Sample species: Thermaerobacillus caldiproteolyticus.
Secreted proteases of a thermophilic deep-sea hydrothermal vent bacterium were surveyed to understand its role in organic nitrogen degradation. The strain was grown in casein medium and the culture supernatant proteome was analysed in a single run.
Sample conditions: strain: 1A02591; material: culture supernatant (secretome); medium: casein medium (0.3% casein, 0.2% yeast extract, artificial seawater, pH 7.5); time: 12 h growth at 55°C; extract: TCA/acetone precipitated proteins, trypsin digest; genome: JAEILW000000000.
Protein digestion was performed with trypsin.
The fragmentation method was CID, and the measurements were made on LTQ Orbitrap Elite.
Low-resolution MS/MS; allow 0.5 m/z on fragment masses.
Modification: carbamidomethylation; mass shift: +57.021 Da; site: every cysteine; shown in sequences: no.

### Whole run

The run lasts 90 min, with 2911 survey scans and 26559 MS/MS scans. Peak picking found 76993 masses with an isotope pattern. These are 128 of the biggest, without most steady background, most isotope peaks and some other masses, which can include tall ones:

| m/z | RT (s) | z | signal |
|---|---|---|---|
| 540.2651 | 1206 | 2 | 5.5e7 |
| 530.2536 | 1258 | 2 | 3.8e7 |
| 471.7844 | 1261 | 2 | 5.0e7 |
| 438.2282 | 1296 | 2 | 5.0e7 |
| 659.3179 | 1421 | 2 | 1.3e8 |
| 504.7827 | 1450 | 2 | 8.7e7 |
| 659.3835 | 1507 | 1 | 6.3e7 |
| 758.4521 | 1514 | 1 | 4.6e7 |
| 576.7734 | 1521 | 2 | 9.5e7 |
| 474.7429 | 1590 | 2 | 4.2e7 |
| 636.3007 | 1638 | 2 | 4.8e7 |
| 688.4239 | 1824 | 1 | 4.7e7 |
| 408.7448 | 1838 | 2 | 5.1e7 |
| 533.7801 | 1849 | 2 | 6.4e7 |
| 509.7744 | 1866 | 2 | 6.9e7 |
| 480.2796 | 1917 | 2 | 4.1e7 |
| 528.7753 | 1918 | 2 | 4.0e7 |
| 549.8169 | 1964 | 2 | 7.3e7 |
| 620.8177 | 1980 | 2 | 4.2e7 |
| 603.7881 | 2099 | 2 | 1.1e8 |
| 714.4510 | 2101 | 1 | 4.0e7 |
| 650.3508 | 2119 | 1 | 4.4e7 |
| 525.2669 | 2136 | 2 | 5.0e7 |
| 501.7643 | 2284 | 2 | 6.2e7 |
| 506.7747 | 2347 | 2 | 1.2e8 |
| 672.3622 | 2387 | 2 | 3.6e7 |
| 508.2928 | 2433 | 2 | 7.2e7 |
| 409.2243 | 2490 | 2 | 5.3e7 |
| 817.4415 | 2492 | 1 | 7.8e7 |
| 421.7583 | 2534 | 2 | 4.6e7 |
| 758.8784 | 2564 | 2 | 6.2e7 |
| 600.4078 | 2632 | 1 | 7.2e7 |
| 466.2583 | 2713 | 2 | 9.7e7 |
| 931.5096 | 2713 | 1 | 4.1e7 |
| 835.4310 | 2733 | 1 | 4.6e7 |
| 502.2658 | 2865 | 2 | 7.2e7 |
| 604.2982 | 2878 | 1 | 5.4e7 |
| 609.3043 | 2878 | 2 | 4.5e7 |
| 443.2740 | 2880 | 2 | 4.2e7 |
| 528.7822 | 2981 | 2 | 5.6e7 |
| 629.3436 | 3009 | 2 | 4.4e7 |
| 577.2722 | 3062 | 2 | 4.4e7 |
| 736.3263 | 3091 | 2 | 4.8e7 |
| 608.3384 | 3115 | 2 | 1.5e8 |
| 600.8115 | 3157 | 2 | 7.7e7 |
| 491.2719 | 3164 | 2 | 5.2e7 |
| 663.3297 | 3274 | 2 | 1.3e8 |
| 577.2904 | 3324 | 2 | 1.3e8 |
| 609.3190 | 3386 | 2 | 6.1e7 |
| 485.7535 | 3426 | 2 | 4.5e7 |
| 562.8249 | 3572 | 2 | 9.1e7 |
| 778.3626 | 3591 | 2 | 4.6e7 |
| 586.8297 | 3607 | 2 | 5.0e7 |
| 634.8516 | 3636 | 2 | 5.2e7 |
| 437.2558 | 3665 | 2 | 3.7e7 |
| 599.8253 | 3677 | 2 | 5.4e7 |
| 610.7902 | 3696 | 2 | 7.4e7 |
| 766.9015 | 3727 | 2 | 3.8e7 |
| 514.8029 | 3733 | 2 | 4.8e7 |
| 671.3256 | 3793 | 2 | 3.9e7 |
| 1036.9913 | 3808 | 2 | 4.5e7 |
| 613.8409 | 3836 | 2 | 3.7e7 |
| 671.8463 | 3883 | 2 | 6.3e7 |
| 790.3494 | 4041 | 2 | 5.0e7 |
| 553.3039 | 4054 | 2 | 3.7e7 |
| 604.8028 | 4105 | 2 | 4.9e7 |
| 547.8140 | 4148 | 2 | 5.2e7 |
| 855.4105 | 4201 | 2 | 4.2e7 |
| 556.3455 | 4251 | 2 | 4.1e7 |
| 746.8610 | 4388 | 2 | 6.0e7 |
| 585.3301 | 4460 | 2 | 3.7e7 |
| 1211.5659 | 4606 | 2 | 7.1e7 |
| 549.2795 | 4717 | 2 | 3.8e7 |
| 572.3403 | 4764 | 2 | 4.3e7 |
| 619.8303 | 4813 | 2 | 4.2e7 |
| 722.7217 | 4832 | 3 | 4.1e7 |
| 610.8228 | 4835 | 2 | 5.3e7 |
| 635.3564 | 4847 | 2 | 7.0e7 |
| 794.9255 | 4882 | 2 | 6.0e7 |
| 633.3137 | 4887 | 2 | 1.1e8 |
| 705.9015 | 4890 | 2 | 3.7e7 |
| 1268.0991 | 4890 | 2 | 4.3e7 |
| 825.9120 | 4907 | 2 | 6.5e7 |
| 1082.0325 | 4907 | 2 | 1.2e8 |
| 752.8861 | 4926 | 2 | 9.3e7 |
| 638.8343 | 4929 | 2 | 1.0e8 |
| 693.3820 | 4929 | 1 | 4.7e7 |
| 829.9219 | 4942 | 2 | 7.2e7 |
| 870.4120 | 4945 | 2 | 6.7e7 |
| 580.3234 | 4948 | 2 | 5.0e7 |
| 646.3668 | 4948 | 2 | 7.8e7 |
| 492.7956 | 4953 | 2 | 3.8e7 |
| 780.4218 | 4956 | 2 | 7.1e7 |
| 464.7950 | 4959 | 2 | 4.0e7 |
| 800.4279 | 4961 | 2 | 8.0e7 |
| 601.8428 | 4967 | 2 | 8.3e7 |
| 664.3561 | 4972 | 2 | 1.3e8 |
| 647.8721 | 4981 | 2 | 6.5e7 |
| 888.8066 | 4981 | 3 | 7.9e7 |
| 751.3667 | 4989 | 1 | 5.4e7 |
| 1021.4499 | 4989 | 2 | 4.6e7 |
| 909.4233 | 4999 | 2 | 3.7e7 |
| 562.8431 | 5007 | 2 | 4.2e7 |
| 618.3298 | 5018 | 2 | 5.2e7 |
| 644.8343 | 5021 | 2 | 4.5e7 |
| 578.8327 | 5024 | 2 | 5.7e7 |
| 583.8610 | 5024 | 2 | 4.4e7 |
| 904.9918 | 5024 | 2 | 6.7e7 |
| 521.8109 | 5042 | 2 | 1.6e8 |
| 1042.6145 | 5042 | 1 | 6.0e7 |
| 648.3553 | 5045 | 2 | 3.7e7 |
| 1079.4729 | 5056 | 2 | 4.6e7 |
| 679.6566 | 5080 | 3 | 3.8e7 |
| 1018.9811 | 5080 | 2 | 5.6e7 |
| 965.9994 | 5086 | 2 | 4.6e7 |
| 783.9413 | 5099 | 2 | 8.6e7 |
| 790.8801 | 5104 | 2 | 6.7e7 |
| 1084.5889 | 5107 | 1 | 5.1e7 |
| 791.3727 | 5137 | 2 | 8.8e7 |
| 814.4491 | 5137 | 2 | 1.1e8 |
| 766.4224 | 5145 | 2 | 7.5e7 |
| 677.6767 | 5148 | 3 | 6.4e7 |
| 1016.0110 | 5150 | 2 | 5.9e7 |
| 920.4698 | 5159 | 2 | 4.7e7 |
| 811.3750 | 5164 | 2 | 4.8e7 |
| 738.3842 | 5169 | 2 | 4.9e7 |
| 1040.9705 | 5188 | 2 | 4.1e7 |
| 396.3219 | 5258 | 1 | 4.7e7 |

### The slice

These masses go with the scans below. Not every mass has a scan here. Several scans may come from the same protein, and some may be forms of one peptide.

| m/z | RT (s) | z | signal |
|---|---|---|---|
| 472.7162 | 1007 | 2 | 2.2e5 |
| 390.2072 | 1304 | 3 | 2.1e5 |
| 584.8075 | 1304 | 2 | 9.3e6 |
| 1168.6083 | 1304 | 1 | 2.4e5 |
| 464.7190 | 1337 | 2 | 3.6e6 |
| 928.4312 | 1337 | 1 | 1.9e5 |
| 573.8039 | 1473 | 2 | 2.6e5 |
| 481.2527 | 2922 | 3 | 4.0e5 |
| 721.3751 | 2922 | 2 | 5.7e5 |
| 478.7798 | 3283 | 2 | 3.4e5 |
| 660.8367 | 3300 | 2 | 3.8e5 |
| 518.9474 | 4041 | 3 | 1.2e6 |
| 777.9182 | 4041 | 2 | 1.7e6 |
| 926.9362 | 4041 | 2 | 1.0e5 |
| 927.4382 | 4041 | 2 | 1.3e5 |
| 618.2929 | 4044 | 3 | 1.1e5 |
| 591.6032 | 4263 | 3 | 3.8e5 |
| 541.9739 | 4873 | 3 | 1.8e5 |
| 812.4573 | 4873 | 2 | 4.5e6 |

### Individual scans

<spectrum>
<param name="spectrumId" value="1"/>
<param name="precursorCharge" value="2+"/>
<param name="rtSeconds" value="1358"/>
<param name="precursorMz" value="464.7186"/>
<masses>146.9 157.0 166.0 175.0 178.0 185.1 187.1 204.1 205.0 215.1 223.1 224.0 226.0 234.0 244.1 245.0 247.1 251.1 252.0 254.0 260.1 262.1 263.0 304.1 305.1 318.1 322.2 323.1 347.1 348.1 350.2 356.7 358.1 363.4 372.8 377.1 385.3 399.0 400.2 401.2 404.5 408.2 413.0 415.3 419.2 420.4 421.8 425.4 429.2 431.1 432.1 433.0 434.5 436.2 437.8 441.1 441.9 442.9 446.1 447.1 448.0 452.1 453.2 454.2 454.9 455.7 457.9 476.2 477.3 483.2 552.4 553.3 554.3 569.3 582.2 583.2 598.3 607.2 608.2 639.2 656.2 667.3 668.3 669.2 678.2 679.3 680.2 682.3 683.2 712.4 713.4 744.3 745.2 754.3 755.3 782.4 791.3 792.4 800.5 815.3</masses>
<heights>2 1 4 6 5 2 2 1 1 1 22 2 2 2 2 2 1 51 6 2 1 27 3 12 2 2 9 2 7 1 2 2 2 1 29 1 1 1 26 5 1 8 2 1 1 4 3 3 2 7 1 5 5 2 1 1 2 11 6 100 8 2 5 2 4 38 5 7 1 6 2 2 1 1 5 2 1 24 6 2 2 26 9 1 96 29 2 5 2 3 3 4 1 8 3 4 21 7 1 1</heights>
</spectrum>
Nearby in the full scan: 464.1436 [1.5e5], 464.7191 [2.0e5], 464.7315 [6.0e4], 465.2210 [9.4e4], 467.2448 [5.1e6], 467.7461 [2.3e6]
First choice: HLAMEGDR, probability 99%
Matched peaks:
175.0	y(1)
223.1	a(2)
251.1	b(2)
304.1	b(3)-H2O or y(5)++
322.2	b(3)
347.1	y(3)
453.2	b(4)
455.7	p-H2O++
476.2	y(4)
477.3	y(4) iso1
582.2	b(5)
583.2	b(5) iso1
607.2	y(5)
608.2	y(5) iso1
639.2	b(6)
678.2	y(6)
679.3	y(6) iso1
754.3	b(7)
755.3	b(7) iso1
791.3	y(7)
792.4	y(7) iso1

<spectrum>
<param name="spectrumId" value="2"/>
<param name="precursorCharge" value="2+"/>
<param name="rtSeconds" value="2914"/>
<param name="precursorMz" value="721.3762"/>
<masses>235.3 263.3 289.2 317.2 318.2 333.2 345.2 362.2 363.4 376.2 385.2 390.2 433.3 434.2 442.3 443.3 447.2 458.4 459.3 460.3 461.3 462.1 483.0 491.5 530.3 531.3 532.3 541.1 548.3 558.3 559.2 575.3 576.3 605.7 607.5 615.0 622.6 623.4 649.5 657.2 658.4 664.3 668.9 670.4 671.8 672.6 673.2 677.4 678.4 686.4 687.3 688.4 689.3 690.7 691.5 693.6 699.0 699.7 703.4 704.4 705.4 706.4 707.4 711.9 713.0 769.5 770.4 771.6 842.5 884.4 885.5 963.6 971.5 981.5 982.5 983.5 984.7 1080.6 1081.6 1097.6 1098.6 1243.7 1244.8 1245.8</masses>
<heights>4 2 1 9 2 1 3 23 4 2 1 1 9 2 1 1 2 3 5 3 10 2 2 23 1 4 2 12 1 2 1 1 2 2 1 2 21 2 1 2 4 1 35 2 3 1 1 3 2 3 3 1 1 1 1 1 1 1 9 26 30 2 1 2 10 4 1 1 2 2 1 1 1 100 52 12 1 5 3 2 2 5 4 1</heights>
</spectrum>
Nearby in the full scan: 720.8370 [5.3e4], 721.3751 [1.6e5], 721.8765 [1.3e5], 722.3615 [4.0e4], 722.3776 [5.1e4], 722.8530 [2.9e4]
First choice: VVYVPDTHADAVR, probability 99%
Matched peaks:
362.2	b(3)
363.4	b(3) iso1
376.2	y(7)-H2O++
433.3	a(4)
460.3	y(4)
461.3	b(4)
462.1	b(4) iso1
491.5	y(9)++
531.3	y(5)
532.3	y(5) iso1
541.1	y(10)++
558.3	b(5)
559.2	b(5) iso1
622.6	y(11)++
769.5	y(7)
770.4	y(7) iso1
884.4	y(8)
885.5	y(8) iso1
981.5	y(9)
1080.6	y(10)
1081.6	y(10) iso1
1097.6	b(10)
1098.6	b(10) iso1
1243.7	y(11)
1244.8	y(11) iso1

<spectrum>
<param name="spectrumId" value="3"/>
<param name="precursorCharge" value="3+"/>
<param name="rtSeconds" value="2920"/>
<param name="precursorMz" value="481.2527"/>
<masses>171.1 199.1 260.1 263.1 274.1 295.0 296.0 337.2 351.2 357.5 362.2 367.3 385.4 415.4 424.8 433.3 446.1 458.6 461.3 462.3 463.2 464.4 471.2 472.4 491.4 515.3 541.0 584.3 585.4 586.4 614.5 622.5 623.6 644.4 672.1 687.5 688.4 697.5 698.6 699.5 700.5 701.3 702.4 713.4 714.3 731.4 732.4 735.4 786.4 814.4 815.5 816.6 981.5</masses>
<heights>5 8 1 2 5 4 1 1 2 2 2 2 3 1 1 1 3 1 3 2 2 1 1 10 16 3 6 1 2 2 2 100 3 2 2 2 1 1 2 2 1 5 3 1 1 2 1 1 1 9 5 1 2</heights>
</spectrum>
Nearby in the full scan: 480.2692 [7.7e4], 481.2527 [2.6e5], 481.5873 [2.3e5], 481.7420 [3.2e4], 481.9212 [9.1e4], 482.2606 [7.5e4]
The same neutral mass as scan 2, at another charge and at about the same time. The peaks in common include scan 2's b(4), y(9)++ and y(11)++.
First choice: VVYVPDTHADAVR, probability 99%
Matched peaks:
171.1	a(2)
199.1	b(2)
274.1	y(2)
385.4	y(7)++
461.3	b(4)
491.4	y(9)++
622.5	y(11)++

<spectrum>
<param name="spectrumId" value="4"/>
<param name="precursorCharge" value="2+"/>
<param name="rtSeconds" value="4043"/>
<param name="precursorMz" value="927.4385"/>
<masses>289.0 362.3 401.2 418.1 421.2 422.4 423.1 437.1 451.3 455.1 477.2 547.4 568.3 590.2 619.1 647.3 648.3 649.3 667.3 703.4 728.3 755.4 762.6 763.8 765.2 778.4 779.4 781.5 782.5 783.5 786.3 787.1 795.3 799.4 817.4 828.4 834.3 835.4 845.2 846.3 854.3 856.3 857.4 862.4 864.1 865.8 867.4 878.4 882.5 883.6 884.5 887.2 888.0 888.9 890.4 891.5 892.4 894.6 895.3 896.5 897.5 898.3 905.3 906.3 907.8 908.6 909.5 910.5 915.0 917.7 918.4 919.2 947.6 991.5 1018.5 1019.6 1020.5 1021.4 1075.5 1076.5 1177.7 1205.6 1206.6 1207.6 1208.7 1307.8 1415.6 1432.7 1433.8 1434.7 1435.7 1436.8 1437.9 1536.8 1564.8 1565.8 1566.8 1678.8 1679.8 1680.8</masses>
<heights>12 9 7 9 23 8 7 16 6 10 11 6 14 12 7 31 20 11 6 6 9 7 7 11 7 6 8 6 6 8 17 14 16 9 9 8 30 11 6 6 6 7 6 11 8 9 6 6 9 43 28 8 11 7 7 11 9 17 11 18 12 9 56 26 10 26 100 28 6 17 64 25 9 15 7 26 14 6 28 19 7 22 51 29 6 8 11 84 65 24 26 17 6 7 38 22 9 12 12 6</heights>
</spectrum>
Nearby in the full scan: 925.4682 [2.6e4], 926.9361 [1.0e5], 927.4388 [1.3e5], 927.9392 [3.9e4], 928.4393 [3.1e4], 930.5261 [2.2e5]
First choice: YTRPEMGAIWTEENR as its M+1 isotope, probability 99%
Matched peaks:
289.0	y(2)
401.2	y(3)-NH3
418.1	y(3)
421.2	b(3)
547.4	y(4)
647.3	b(5)
778.4	b(6)
817.4	b(7)-H2O or y(6)-NH3
834.3	y(6)
878.4	a(8)
918.4	p-H2O++
947.6	y(7)
1018.5	y(8)
1019.6	b(9)
1020.5	b(9) iso1
1075.5	y(9)
1076.5	y(9) iso1
1177.7	a(10)
1205.6	b(10)
1206.6	y(10)
1207.6	y(10) iso1
1415.6	y(12)-NH3
1432.7	y(12)
1433.8	y(12) iso1
1435.7	b(12)
1436.8	b(12) iso1
1536.8	a(13)
1564.8	b(13)
1565.8	b(13) iso1
1678.8	b(14)
1679.8	b(14) iso1

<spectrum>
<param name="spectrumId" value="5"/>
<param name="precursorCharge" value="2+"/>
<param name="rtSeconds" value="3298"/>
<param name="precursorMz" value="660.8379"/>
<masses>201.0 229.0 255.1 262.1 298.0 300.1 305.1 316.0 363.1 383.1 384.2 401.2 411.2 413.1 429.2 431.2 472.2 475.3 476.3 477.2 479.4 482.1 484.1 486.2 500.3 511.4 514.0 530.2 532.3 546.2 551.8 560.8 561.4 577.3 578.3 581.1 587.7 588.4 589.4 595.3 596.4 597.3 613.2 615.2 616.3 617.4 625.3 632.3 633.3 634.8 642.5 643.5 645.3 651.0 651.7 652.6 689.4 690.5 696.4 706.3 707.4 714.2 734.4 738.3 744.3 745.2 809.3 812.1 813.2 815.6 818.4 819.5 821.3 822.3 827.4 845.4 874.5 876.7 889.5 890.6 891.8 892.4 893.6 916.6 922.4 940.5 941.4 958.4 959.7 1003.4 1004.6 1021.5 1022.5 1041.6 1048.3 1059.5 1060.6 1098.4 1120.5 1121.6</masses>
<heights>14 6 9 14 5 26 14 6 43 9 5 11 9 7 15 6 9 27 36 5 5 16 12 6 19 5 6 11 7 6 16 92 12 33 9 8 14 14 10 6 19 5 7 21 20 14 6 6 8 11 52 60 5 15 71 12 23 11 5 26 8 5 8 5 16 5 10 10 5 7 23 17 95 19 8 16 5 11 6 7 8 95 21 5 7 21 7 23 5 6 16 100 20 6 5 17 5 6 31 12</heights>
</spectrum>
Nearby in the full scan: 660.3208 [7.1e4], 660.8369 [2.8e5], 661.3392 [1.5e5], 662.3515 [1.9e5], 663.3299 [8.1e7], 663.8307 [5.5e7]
First choice: SLVEADETITSR, probability 99%
Matched peaks:
201.0	b(2)
262.1	y(2)
300.1	b(3)
363.1	y(3)
401.2	a(4)
411.2	b(4)-H2O
429.2	b(4)
472.2	a(5)
476.3	y(4)
477.2	y(4) iso1
482.1	b(5)-H2O
500.3	b(5)
511.4	y(9)++
560.8	y(10)++
577.3	y(5)
578.3	y(5) iso1
615.2	b(6)
651.7	p-H2O++
706.3	y(6)
707.4	y(6) iso1
744.3	b(7)
745.2	b(7) iso1
821.3	y(7)
822.3	y(7) iso1
827.4	b(8)-H2O
845.4	b(8)
874.5	y(8)-H2O
892.4	y(8)
893.6	y(8) iso1
940.5	b(9)-H2O
941.4	b(9)-H2O iso1
958.4	b(9)
1003.4	y(9)-H2O
1021.5	y(9)
1022.5	y(9) iso1
1041.6	b(10)-H2O
1059.5	b(10)
1060.6	b(10) iso1
1120.5	y(10)
1121.6	y(10) iso1

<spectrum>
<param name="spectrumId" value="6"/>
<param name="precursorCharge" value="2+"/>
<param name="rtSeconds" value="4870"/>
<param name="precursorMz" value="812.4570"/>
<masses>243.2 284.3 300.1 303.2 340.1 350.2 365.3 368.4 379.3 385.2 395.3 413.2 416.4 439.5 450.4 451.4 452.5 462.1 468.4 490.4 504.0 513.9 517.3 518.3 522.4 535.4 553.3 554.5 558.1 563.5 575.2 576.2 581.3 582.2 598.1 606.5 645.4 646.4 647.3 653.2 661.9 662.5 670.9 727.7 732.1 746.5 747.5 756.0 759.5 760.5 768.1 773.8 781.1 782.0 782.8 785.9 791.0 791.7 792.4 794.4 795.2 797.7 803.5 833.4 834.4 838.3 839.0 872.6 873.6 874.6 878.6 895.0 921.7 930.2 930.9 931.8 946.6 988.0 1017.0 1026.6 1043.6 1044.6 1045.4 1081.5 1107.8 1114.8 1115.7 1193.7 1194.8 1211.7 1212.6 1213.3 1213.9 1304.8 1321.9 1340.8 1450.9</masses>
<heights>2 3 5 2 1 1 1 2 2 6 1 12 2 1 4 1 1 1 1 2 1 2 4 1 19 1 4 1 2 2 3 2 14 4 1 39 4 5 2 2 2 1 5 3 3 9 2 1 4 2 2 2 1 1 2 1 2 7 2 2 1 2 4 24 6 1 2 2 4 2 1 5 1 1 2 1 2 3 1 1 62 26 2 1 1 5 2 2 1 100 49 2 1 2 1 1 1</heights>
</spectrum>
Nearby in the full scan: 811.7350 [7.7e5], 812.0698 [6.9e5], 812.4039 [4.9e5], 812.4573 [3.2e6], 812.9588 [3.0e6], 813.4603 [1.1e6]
First choice: LGLEPAPISTQTLQR, probability 99%
Matched peaks:
284.3	b(3)
303.2	y(2)
385.2	a(4)
413.2	b(4)
416.4	y(3)
517.3	y(4)
518.3	y(4) iso1
522.4	y(9)++
553.3	a(6)
558.1	y(10)++
581.3	b(6)
582.2	b(6) iso1
606.5	y(11)++
645.4	y(5)
670.9	y(12)++
746.5	y(6)
747.5	y(6) iso1
803.5	p-H2O++
833.4	y(7)
834.4	y(7) iso1
946.6	y(8)
1043.6	y(9)
1044.6	y(9) iso1
1114.8	y(10)
1115.7	y(10) iso1
1211.7	y(11)
1212.6	y(11) iso1

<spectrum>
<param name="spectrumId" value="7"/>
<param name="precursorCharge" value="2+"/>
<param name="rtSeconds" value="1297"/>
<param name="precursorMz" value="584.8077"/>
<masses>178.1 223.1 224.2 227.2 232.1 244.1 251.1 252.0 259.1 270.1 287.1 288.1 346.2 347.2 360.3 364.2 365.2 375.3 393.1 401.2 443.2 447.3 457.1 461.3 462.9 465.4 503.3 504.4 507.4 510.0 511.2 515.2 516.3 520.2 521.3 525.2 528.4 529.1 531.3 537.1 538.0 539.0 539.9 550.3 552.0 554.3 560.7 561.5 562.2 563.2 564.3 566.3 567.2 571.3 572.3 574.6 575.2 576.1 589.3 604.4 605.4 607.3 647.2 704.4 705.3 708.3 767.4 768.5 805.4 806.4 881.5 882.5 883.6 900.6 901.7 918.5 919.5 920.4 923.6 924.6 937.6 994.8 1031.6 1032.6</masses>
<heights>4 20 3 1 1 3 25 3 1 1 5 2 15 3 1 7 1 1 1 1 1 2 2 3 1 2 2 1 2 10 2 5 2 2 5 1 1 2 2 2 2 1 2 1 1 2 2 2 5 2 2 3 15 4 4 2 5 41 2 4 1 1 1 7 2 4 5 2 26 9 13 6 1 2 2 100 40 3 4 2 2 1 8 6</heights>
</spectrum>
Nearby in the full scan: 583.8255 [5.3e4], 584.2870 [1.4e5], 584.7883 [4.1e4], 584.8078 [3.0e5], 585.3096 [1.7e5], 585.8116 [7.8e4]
First choice: HIITDQTQGR, probability 99%
Matched peaks:
223.1	a(2)
251.1	b(2)
346.2	b(3)-H2O
364.2	b(3)
365.2	b(3) iso1
447.3	b(4)-H2O
461.3	y(4)
571.3	y(5)-H2O
572.3	y(5)-NH3
576.1	p-H2O++
589.3	y(5)
704.4	y(6)
705.3	y(6) iso1
708.3	b(6)
805.4	y(7)
806.4	y(7) iso1
918.5	y(8)
919.5	y(8) iso1
1031.6	y(9)
1032.6	y(9) iso1

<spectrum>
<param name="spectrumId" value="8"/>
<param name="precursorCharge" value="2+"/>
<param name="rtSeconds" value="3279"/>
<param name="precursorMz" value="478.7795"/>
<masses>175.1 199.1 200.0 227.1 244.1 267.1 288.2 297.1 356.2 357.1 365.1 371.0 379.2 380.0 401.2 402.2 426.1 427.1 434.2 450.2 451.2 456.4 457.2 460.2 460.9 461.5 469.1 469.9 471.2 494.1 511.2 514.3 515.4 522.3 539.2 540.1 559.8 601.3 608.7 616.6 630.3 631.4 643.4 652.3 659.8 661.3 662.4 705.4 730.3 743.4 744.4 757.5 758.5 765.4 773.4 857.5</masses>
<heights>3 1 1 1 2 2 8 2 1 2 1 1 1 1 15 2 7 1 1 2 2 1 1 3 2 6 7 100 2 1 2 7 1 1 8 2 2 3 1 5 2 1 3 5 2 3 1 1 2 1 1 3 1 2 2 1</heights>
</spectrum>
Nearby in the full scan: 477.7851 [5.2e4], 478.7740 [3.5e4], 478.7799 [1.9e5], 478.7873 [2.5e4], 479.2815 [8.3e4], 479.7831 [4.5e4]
First choice: QANEILLR, probability 95%
Matched peaks:
175.1	y(1)
288.2	y(2)
297.1	b(3)-NH3
401.2	y(3)
402.2	y(3) iso1
426.1	b(4)-NH3
427.1	b(4)-NH3 iso1
469.9	p-H2O++
514.3	y(4)
515.4	y(4) iso1
539.2	b(5)-NH3
540.1	b(5)-NH3 iso1
643.4	y(5)
652.3	b(6)-NH3
757.5	y(6)
758.5	y(6) iso1

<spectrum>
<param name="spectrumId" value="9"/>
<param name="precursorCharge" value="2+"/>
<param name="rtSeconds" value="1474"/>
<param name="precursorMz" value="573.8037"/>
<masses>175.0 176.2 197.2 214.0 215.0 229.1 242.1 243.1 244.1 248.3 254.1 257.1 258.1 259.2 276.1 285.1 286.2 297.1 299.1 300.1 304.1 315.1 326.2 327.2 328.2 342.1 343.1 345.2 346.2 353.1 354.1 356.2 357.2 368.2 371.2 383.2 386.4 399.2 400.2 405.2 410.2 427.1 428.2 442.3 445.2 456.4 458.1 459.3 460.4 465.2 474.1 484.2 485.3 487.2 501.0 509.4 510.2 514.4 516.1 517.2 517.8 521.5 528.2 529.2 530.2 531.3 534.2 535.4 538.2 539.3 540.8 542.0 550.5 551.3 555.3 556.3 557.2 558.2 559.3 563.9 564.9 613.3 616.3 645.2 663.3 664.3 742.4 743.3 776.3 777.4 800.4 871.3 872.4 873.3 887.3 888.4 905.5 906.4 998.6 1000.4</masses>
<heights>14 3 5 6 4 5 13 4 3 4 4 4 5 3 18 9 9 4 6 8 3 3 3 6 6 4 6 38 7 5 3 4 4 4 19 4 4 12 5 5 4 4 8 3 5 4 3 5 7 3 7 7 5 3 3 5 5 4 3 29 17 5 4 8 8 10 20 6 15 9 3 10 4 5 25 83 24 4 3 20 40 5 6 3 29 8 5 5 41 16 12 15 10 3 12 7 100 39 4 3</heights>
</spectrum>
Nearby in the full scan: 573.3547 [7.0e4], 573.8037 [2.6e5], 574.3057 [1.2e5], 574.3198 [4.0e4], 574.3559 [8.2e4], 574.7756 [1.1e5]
First choice: IKEIEEETR, probability 99%
Matched peaks:
175.0	y(1)
242.1	b(2)
258.1	y(2)-H2O
276.1	y(2)
343.1	a(3)
353.1	b(3)-H2O
371.2	b(3)
405.2	y(3)
484.2	b(4)
517.2	y(4)-NH3 or y(8)++
534.2	y(4)
564.9	p-H2O++
613.3	b(5)
645.2	y(5)-H2O
663.3	y(5)
664.3	y(5) iso1
742.4	b(6)
776.3	y(6)
777.4	y(6) iso1
871.3	b(7)
872.4	b(7) iso1
887.3	y(7)-H2O
905.5	y(7)
906.4	y(7) iso1

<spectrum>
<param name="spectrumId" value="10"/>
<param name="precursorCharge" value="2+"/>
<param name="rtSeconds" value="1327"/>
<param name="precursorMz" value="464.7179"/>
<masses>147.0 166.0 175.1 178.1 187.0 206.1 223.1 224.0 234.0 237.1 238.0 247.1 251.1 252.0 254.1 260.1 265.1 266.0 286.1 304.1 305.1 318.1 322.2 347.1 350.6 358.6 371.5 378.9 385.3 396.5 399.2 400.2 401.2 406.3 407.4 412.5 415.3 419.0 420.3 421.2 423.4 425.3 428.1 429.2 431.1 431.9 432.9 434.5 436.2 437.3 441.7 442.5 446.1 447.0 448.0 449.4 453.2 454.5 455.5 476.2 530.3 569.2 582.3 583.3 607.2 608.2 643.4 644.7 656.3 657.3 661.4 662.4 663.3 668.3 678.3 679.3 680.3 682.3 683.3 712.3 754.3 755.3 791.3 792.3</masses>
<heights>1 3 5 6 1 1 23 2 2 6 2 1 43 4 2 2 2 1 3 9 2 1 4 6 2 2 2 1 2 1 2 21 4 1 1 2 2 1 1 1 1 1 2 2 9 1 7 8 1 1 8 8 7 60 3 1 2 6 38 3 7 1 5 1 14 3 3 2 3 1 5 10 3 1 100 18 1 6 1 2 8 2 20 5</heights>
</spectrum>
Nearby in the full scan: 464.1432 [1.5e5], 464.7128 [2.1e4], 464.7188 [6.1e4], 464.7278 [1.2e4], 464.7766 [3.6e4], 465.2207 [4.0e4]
The same precursor as scan 1. Shared peaks include that scan's b(5), b(7), y(1), y(3), y(4), y(5), y(6) and y(7).
First choice: HLAMEGDR, probability 99%
Matched peaks:
175.1	y(1)
223.1	a(2)
251.1	b(2)
304.1	b(3)-H2O
322.2	b(3)
347.1	y(3)
453.2	b(4)
455.5	p-H2O++
476.2	y(4)
582.3	b(5)
583.3	b(5) iso1
607.2	y(5)
608.2	y(5) iso1
678.3	y(6)
679.3	y(6) iso1
754.3	b(7)
755.3	b(7) iso1
791.3	y(7)
792.3	y(7) iso1

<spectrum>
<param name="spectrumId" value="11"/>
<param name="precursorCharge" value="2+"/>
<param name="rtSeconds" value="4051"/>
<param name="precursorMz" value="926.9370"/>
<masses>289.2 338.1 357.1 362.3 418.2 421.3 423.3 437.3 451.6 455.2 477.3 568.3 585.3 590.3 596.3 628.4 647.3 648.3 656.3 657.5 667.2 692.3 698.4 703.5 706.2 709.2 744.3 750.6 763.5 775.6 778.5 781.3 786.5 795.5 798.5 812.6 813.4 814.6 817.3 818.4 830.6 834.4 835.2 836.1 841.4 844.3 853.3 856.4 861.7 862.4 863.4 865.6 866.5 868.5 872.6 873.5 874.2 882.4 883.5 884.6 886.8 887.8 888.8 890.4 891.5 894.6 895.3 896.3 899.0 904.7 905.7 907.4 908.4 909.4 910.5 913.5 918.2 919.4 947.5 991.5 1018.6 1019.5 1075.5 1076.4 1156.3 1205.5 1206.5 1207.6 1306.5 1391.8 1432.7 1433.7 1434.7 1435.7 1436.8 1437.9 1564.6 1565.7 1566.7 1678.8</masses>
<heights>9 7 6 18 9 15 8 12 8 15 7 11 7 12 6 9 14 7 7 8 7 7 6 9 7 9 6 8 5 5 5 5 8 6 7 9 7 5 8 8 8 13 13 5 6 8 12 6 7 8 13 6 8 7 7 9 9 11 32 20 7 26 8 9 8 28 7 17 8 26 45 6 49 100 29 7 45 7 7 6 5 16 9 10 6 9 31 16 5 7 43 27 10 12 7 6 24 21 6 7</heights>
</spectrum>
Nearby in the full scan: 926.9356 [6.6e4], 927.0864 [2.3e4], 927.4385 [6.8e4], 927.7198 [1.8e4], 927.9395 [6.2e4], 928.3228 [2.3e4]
First choice: YTRPEMGAIWTEENR, probability 99%
Matched peaks:
289.2	y(2)
418.2	y(3)
421.3	b(3)
647.3	b(5)
778.5	b(6)
817.3	b(7)-H2O or y(6)-NH3
834.4	y(6)
918.2	p-H2O++
947.5	y(7)
991.5	a(9)
1018.6	y(8)
1019.5	b(9)
1075.5	y(9)
1205.5	b(10)
1206.5	y(10)
1207.6	y(10) iso1
1306.5	b(11)
1432.7	y(12)
1433.7	y(12) iso1
1435.7	b(12)
1436.8	b(12) iso1
1564.6	b(13)
1565.7	b(13) iso1
1678.8	b(14)

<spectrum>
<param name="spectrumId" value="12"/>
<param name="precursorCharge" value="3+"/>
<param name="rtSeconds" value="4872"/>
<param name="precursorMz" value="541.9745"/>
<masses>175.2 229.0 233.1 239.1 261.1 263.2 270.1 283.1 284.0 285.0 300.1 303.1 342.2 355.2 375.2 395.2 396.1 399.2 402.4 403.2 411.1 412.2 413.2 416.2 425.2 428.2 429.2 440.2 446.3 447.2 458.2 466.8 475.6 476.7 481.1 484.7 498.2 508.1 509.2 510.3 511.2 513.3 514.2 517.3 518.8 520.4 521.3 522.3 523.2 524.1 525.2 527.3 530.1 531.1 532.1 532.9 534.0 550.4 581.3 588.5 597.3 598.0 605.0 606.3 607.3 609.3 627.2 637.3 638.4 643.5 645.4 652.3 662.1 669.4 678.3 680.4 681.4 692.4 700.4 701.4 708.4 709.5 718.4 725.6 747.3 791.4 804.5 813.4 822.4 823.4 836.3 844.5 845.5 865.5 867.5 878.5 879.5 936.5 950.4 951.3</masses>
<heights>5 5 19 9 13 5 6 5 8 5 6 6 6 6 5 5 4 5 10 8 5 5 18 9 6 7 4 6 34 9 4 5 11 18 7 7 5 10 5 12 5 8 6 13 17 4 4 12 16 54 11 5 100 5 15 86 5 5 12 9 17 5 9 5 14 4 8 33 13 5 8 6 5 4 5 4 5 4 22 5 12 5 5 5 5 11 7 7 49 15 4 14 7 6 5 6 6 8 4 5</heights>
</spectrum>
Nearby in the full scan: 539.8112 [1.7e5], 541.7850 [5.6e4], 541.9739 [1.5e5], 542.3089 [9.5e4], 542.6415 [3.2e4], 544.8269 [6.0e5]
Same neutral mass as scan 6, in a different charge state and at about the same time. The peaks in common include scan 6's b(3), b(4), b(6), y(2), y(3), y(4), y(5) and y(9)++.
First choice: LGLEPAPISTQTLQR, probability 90%
Matched peaks:
175.2	y(1)
284.0	b(3)
303.1	y(2)
413.2	b(4)
416.2	y(3)
510.3	b(5)
511.2	b(5) iso1
517.3	y(4)
522.3	y(9)++
581.3	b(6)
605.0	b(12)++
645.4	y(5)
678.3	b(7)
791.4	b(8)
878.5	b(9)

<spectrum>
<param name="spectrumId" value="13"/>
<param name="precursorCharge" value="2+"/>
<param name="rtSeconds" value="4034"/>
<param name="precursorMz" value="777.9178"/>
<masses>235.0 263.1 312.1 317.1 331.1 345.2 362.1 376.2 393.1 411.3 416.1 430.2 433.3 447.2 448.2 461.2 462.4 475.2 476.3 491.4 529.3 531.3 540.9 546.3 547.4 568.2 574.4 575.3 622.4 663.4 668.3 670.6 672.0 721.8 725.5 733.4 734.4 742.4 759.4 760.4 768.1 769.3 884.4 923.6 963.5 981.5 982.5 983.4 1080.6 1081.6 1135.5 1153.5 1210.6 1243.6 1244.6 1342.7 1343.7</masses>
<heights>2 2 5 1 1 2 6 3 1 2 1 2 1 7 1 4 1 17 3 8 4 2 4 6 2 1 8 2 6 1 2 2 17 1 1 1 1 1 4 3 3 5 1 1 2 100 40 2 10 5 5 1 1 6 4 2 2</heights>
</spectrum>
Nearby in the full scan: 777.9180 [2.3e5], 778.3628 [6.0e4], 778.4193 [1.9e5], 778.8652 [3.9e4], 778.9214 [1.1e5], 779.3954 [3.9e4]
Against scan 2, the neutral mass is about 113.08 Da heavier. The peaks in common include scan 2's y(5), y(9), y(9)++, y(10), y(10)++, y(11) and y(11)++. Moved by the same mass: that scan's b(3) to 475.2 (b(4) here), b(4) to 574.4 (b(5) here), b(10) to 1210.6 (b(11) here).
First choice: LVVYVPDTHADAVR, probability 99%
Matched peaks:
312.1	b(3)
345.2	y(3)
376.2	y(7)-H2O++
447.2	a(4)
475.2	b(4)
476.3	b(4) iso1
491.4	y(9)++
531.3	y(5)
540.9	y(10)++
546.3	a(5)
574.4	b(5)
575.3	b(5) iso1
622.4	y(11)++
668.3	y(6)
672.0	y(12)++
981.5	y(9)
982.5	y(9) iso1
1080.6	y(10)
1081.6	y(10) iso1
1210.6	b(11)
1243.6	y(11)
1244.6	y(11) iso1

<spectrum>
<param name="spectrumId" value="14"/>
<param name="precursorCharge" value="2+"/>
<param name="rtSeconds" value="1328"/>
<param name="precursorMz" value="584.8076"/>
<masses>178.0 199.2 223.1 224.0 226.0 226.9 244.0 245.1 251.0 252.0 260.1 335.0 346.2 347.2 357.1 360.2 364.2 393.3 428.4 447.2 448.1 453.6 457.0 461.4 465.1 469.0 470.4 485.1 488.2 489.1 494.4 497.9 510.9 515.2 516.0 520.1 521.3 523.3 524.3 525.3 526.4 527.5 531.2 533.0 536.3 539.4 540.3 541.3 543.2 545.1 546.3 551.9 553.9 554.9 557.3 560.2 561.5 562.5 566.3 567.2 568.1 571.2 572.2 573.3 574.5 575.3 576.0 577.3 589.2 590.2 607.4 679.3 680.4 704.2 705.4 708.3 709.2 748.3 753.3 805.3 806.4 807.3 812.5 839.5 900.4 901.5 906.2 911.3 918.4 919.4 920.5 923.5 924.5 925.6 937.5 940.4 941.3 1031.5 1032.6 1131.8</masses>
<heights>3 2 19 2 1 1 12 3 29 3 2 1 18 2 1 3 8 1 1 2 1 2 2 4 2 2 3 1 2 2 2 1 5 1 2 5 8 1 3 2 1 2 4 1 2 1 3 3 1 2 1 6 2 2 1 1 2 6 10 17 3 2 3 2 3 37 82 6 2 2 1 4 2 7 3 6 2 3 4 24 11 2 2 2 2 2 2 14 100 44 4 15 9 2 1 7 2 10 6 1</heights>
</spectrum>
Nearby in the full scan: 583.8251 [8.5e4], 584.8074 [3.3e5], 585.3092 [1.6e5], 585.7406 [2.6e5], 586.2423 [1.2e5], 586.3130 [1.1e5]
Same precursor as scan 7. Recurring here: that scan's b(2), b(3), b(6), y(5), y(6), y(7), y(8) and y(9).
First choice: HIITDQTQGR, probability 99%
Matched peaks:
223.1	a(2)
251.0	b(2)
346.2	b(3)-H2O
360.2	y(3)
364.2	b(3)
447.2	b(4)-H2O
571.2	y(5)-H2O
572.2	y(5)-NH3
576.0	p-H2O++
589.2	y(5)
704.2	y(6)
705.4	y(6) iso1
708.3	b(6)
709.2	b(6) iso1
805.3	y(7)
806.4	y(7) iso1
918.4	y(8)
919.4	y(8) iso1
1031.5	y(9)
1032.6	y(9) iso1

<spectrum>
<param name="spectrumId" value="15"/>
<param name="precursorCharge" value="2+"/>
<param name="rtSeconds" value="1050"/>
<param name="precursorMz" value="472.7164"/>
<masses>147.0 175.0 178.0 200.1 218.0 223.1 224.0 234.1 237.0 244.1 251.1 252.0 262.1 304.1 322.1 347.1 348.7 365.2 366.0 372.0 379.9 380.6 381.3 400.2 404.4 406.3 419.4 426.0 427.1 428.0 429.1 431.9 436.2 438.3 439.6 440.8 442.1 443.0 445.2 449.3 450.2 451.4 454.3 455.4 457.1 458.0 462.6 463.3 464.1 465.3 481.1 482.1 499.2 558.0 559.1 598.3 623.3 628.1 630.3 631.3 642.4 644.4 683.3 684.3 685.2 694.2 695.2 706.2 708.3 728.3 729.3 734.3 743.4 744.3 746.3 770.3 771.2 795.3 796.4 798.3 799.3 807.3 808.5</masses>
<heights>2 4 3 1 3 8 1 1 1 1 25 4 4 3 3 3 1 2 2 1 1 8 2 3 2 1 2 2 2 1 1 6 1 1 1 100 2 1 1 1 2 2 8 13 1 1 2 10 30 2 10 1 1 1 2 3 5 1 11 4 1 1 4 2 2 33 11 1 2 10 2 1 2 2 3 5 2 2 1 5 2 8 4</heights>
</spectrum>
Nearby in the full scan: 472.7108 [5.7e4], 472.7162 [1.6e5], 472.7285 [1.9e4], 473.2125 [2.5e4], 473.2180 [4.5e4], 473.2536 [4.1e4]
Against scan 1, the neutral mass is about 16.00 Da heavier. Recurring here: that scan's b(2), b(3), y(1) and y(3). Moved by the same mass: that scan's b(5) to 598.3, b(7) to 770.3, y(5) to 623.3, y(6) to 694.2, y(7) to 807.3.
First choice: HLAM(ox)EGDR, probability 98%
Matched peaks:
175.0	y(1)
223.1	a(2)
251.1	b(2)
304.1	b(3)-H2O
322.1	b(3)
347.1	y(3)
464.1	p-H2O++
598.3	b(5)
623.3	y(5)
694.2	y(6)
695.2	y(6) iso1
770.3	b(7)
771.2	b(7) iso1
807.3	y(7)
808.5	y(7) iso1

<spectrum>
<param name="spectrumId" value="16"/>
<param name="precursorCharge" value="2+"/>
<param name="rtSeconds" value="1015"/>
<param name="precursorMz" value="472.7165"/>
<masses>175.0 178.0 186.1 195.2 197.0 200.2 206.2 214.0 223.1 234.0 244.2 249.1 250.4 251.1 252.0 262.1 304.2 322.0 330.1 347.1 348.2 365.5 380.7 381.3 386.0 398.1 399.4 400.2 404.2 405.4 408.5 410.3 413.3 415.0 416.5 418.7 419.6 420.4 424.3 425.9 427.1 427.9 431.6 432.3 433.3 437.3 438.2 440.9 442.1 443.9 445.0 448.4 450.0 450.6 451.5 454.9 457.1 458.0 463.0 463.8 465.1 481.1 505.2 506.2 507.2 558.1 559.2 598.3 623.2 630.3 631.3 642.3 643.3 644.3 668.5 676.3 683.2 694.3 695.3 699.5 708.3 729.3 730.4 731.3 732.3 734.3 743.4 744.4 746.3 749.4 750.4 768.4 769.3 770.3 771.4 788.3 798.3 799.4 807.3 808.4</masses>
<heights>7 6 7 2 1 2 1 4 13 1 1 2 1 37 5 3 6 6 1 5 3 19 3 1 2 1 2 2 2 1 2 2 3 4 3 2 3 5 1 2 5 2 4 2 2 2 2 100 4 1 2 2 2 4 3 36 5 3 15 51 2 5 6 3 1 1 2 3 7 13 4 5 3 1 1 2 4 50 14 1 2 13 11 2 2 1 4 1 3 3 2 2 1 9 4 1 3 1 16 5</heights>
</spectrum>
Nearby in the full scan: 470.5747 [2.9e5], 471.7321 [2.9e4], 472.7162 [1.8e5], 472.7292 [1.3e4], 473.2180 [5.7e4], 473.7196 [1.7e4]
Same precursor as scan 15. Shared peaks include that scan's b(2), b(5), b(7), y(1), y(3), y(5), y(6) and y(7).
First choice: HLAM(ox)EGDR, probability 95%
Matched peaks:
175.0	y(1)
223.1	a(2)
251.1	b(2)
304.2	b(3)-H2O
347.1	y(3)
463.8	p-H2O++
598.3	b(5)
623.2	y(5)
694.3	y(6)
695.3	y(6) iso1
770.3	b(7)
771.4	b(7) iso1
807.3	y(7)
808.4	y(7) iso1

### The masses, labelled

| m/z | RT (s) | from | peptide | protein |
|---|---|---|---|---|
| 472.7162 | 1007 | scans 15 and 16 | HLAM(ox)EGDR | GTP cyclohydrolase 1 type 2 homolog (A0A7V9Z3R7) |
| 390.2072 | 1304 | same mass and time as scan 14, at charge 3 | HIITDQTQGR | GTP cyclohydrolase 1 type 2 homolog (A0A7V9Z3R7) |
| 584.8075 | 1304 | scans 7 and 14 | HIITDQTQGR | GTP cyclohydrolase 1 type 2 homolog (A0A7V9Z3R7) |
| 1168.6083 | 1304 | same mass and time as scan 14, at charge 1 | HIITDQTQGR | GTP cyclohydrolase 1 type 2 homolog (A0A7V9Z3R7) |
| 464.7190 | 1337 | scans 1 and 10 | HLAMEGDR | GTP cyclohydrolase 1 type 2 homolog (A0A7V9Z3R7) |
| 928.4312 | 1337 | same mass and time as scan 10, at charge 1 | HLAMEGDR | GTP cyclohydrolase 1 type 2 homolog (A0A7V9Z3R7) |
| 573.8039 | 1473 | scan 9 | IKEIEEETR | Adenylosuccinate lyase (A0A7W0C076) |
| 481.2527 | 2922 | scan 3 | VVYVPDTHADAVR | GTP cyclohydrolase 1 type 2 homolog (A0A7V9Z3R7) |
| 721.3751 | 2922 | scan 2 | VVYVPDTHADAVR | GTP cyclohydrolase 1 type 2 homolog (A0A7V9Z3R7) |
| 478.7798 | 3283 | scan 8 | QANEILLR | Adenylosuccinate lyase (A0A7W0C076) |
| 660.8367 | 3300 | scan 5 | SLVEADETITSR | Adenylosuccinate lyase (A0A7W0C076) |
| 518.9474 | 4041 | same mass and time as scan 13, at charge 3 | LVVYVPDTHADAVR | GTP cyclohydrolase 1 type 2 homolog (A0A7V9Z3R7) |
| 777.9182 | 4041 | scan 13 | LVVYVPDTHADAVR | GTP cyclohydrolase 1 type 2 homolog (A0A7V9Z3R7) |
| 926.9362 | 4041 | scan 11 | YTRPEMGAIWTEENR | Adenylosuccinate lyase (A0A7W0C076) |
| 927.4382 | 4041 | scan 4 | YTRPEMGAIWTEENR as its M+1 isotope | Adenylosuccinate lyase (A0A7W0C076) |
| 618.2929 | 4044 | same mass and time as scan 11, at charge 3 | YTRPEMGAIWTEENR | Adenylosuccinate lyase (A0A7W0C076) |
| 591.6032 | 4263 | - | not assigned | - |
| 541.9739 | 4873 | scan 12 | LGLEPAPISTQTLQR | Adenylosuccinate lyase (A0A7W0C076) |
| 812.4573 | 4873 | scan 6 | LGLEPAPISTQTLQR | Adenylosuccinate lyase (A0A7W0C076) |

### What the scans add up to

- Scans 1, 2, 3, 7, 10, 13, 14, 15 and 16: 4 peptides of GTP cyclohydrolase 1 type 2 homolog (HNR31_000261, A0A7V9Z3R7, Thermaerobacillus caldiproteolyticus). These scans cover residues 21-28, 78-87 and 140-153 of its 373 residues.
- Scans 4, 5, 6, 8, 9, 11 and 12: 5 peptides of Adenylosuccinate lyase (HNR31_003655, A0A7W0C076, Thermaerobacillus caldiproteolyticus). These scans cover residues 5-19, 59-67, 108-115, 202-216 and 391-402 of its 430 residues.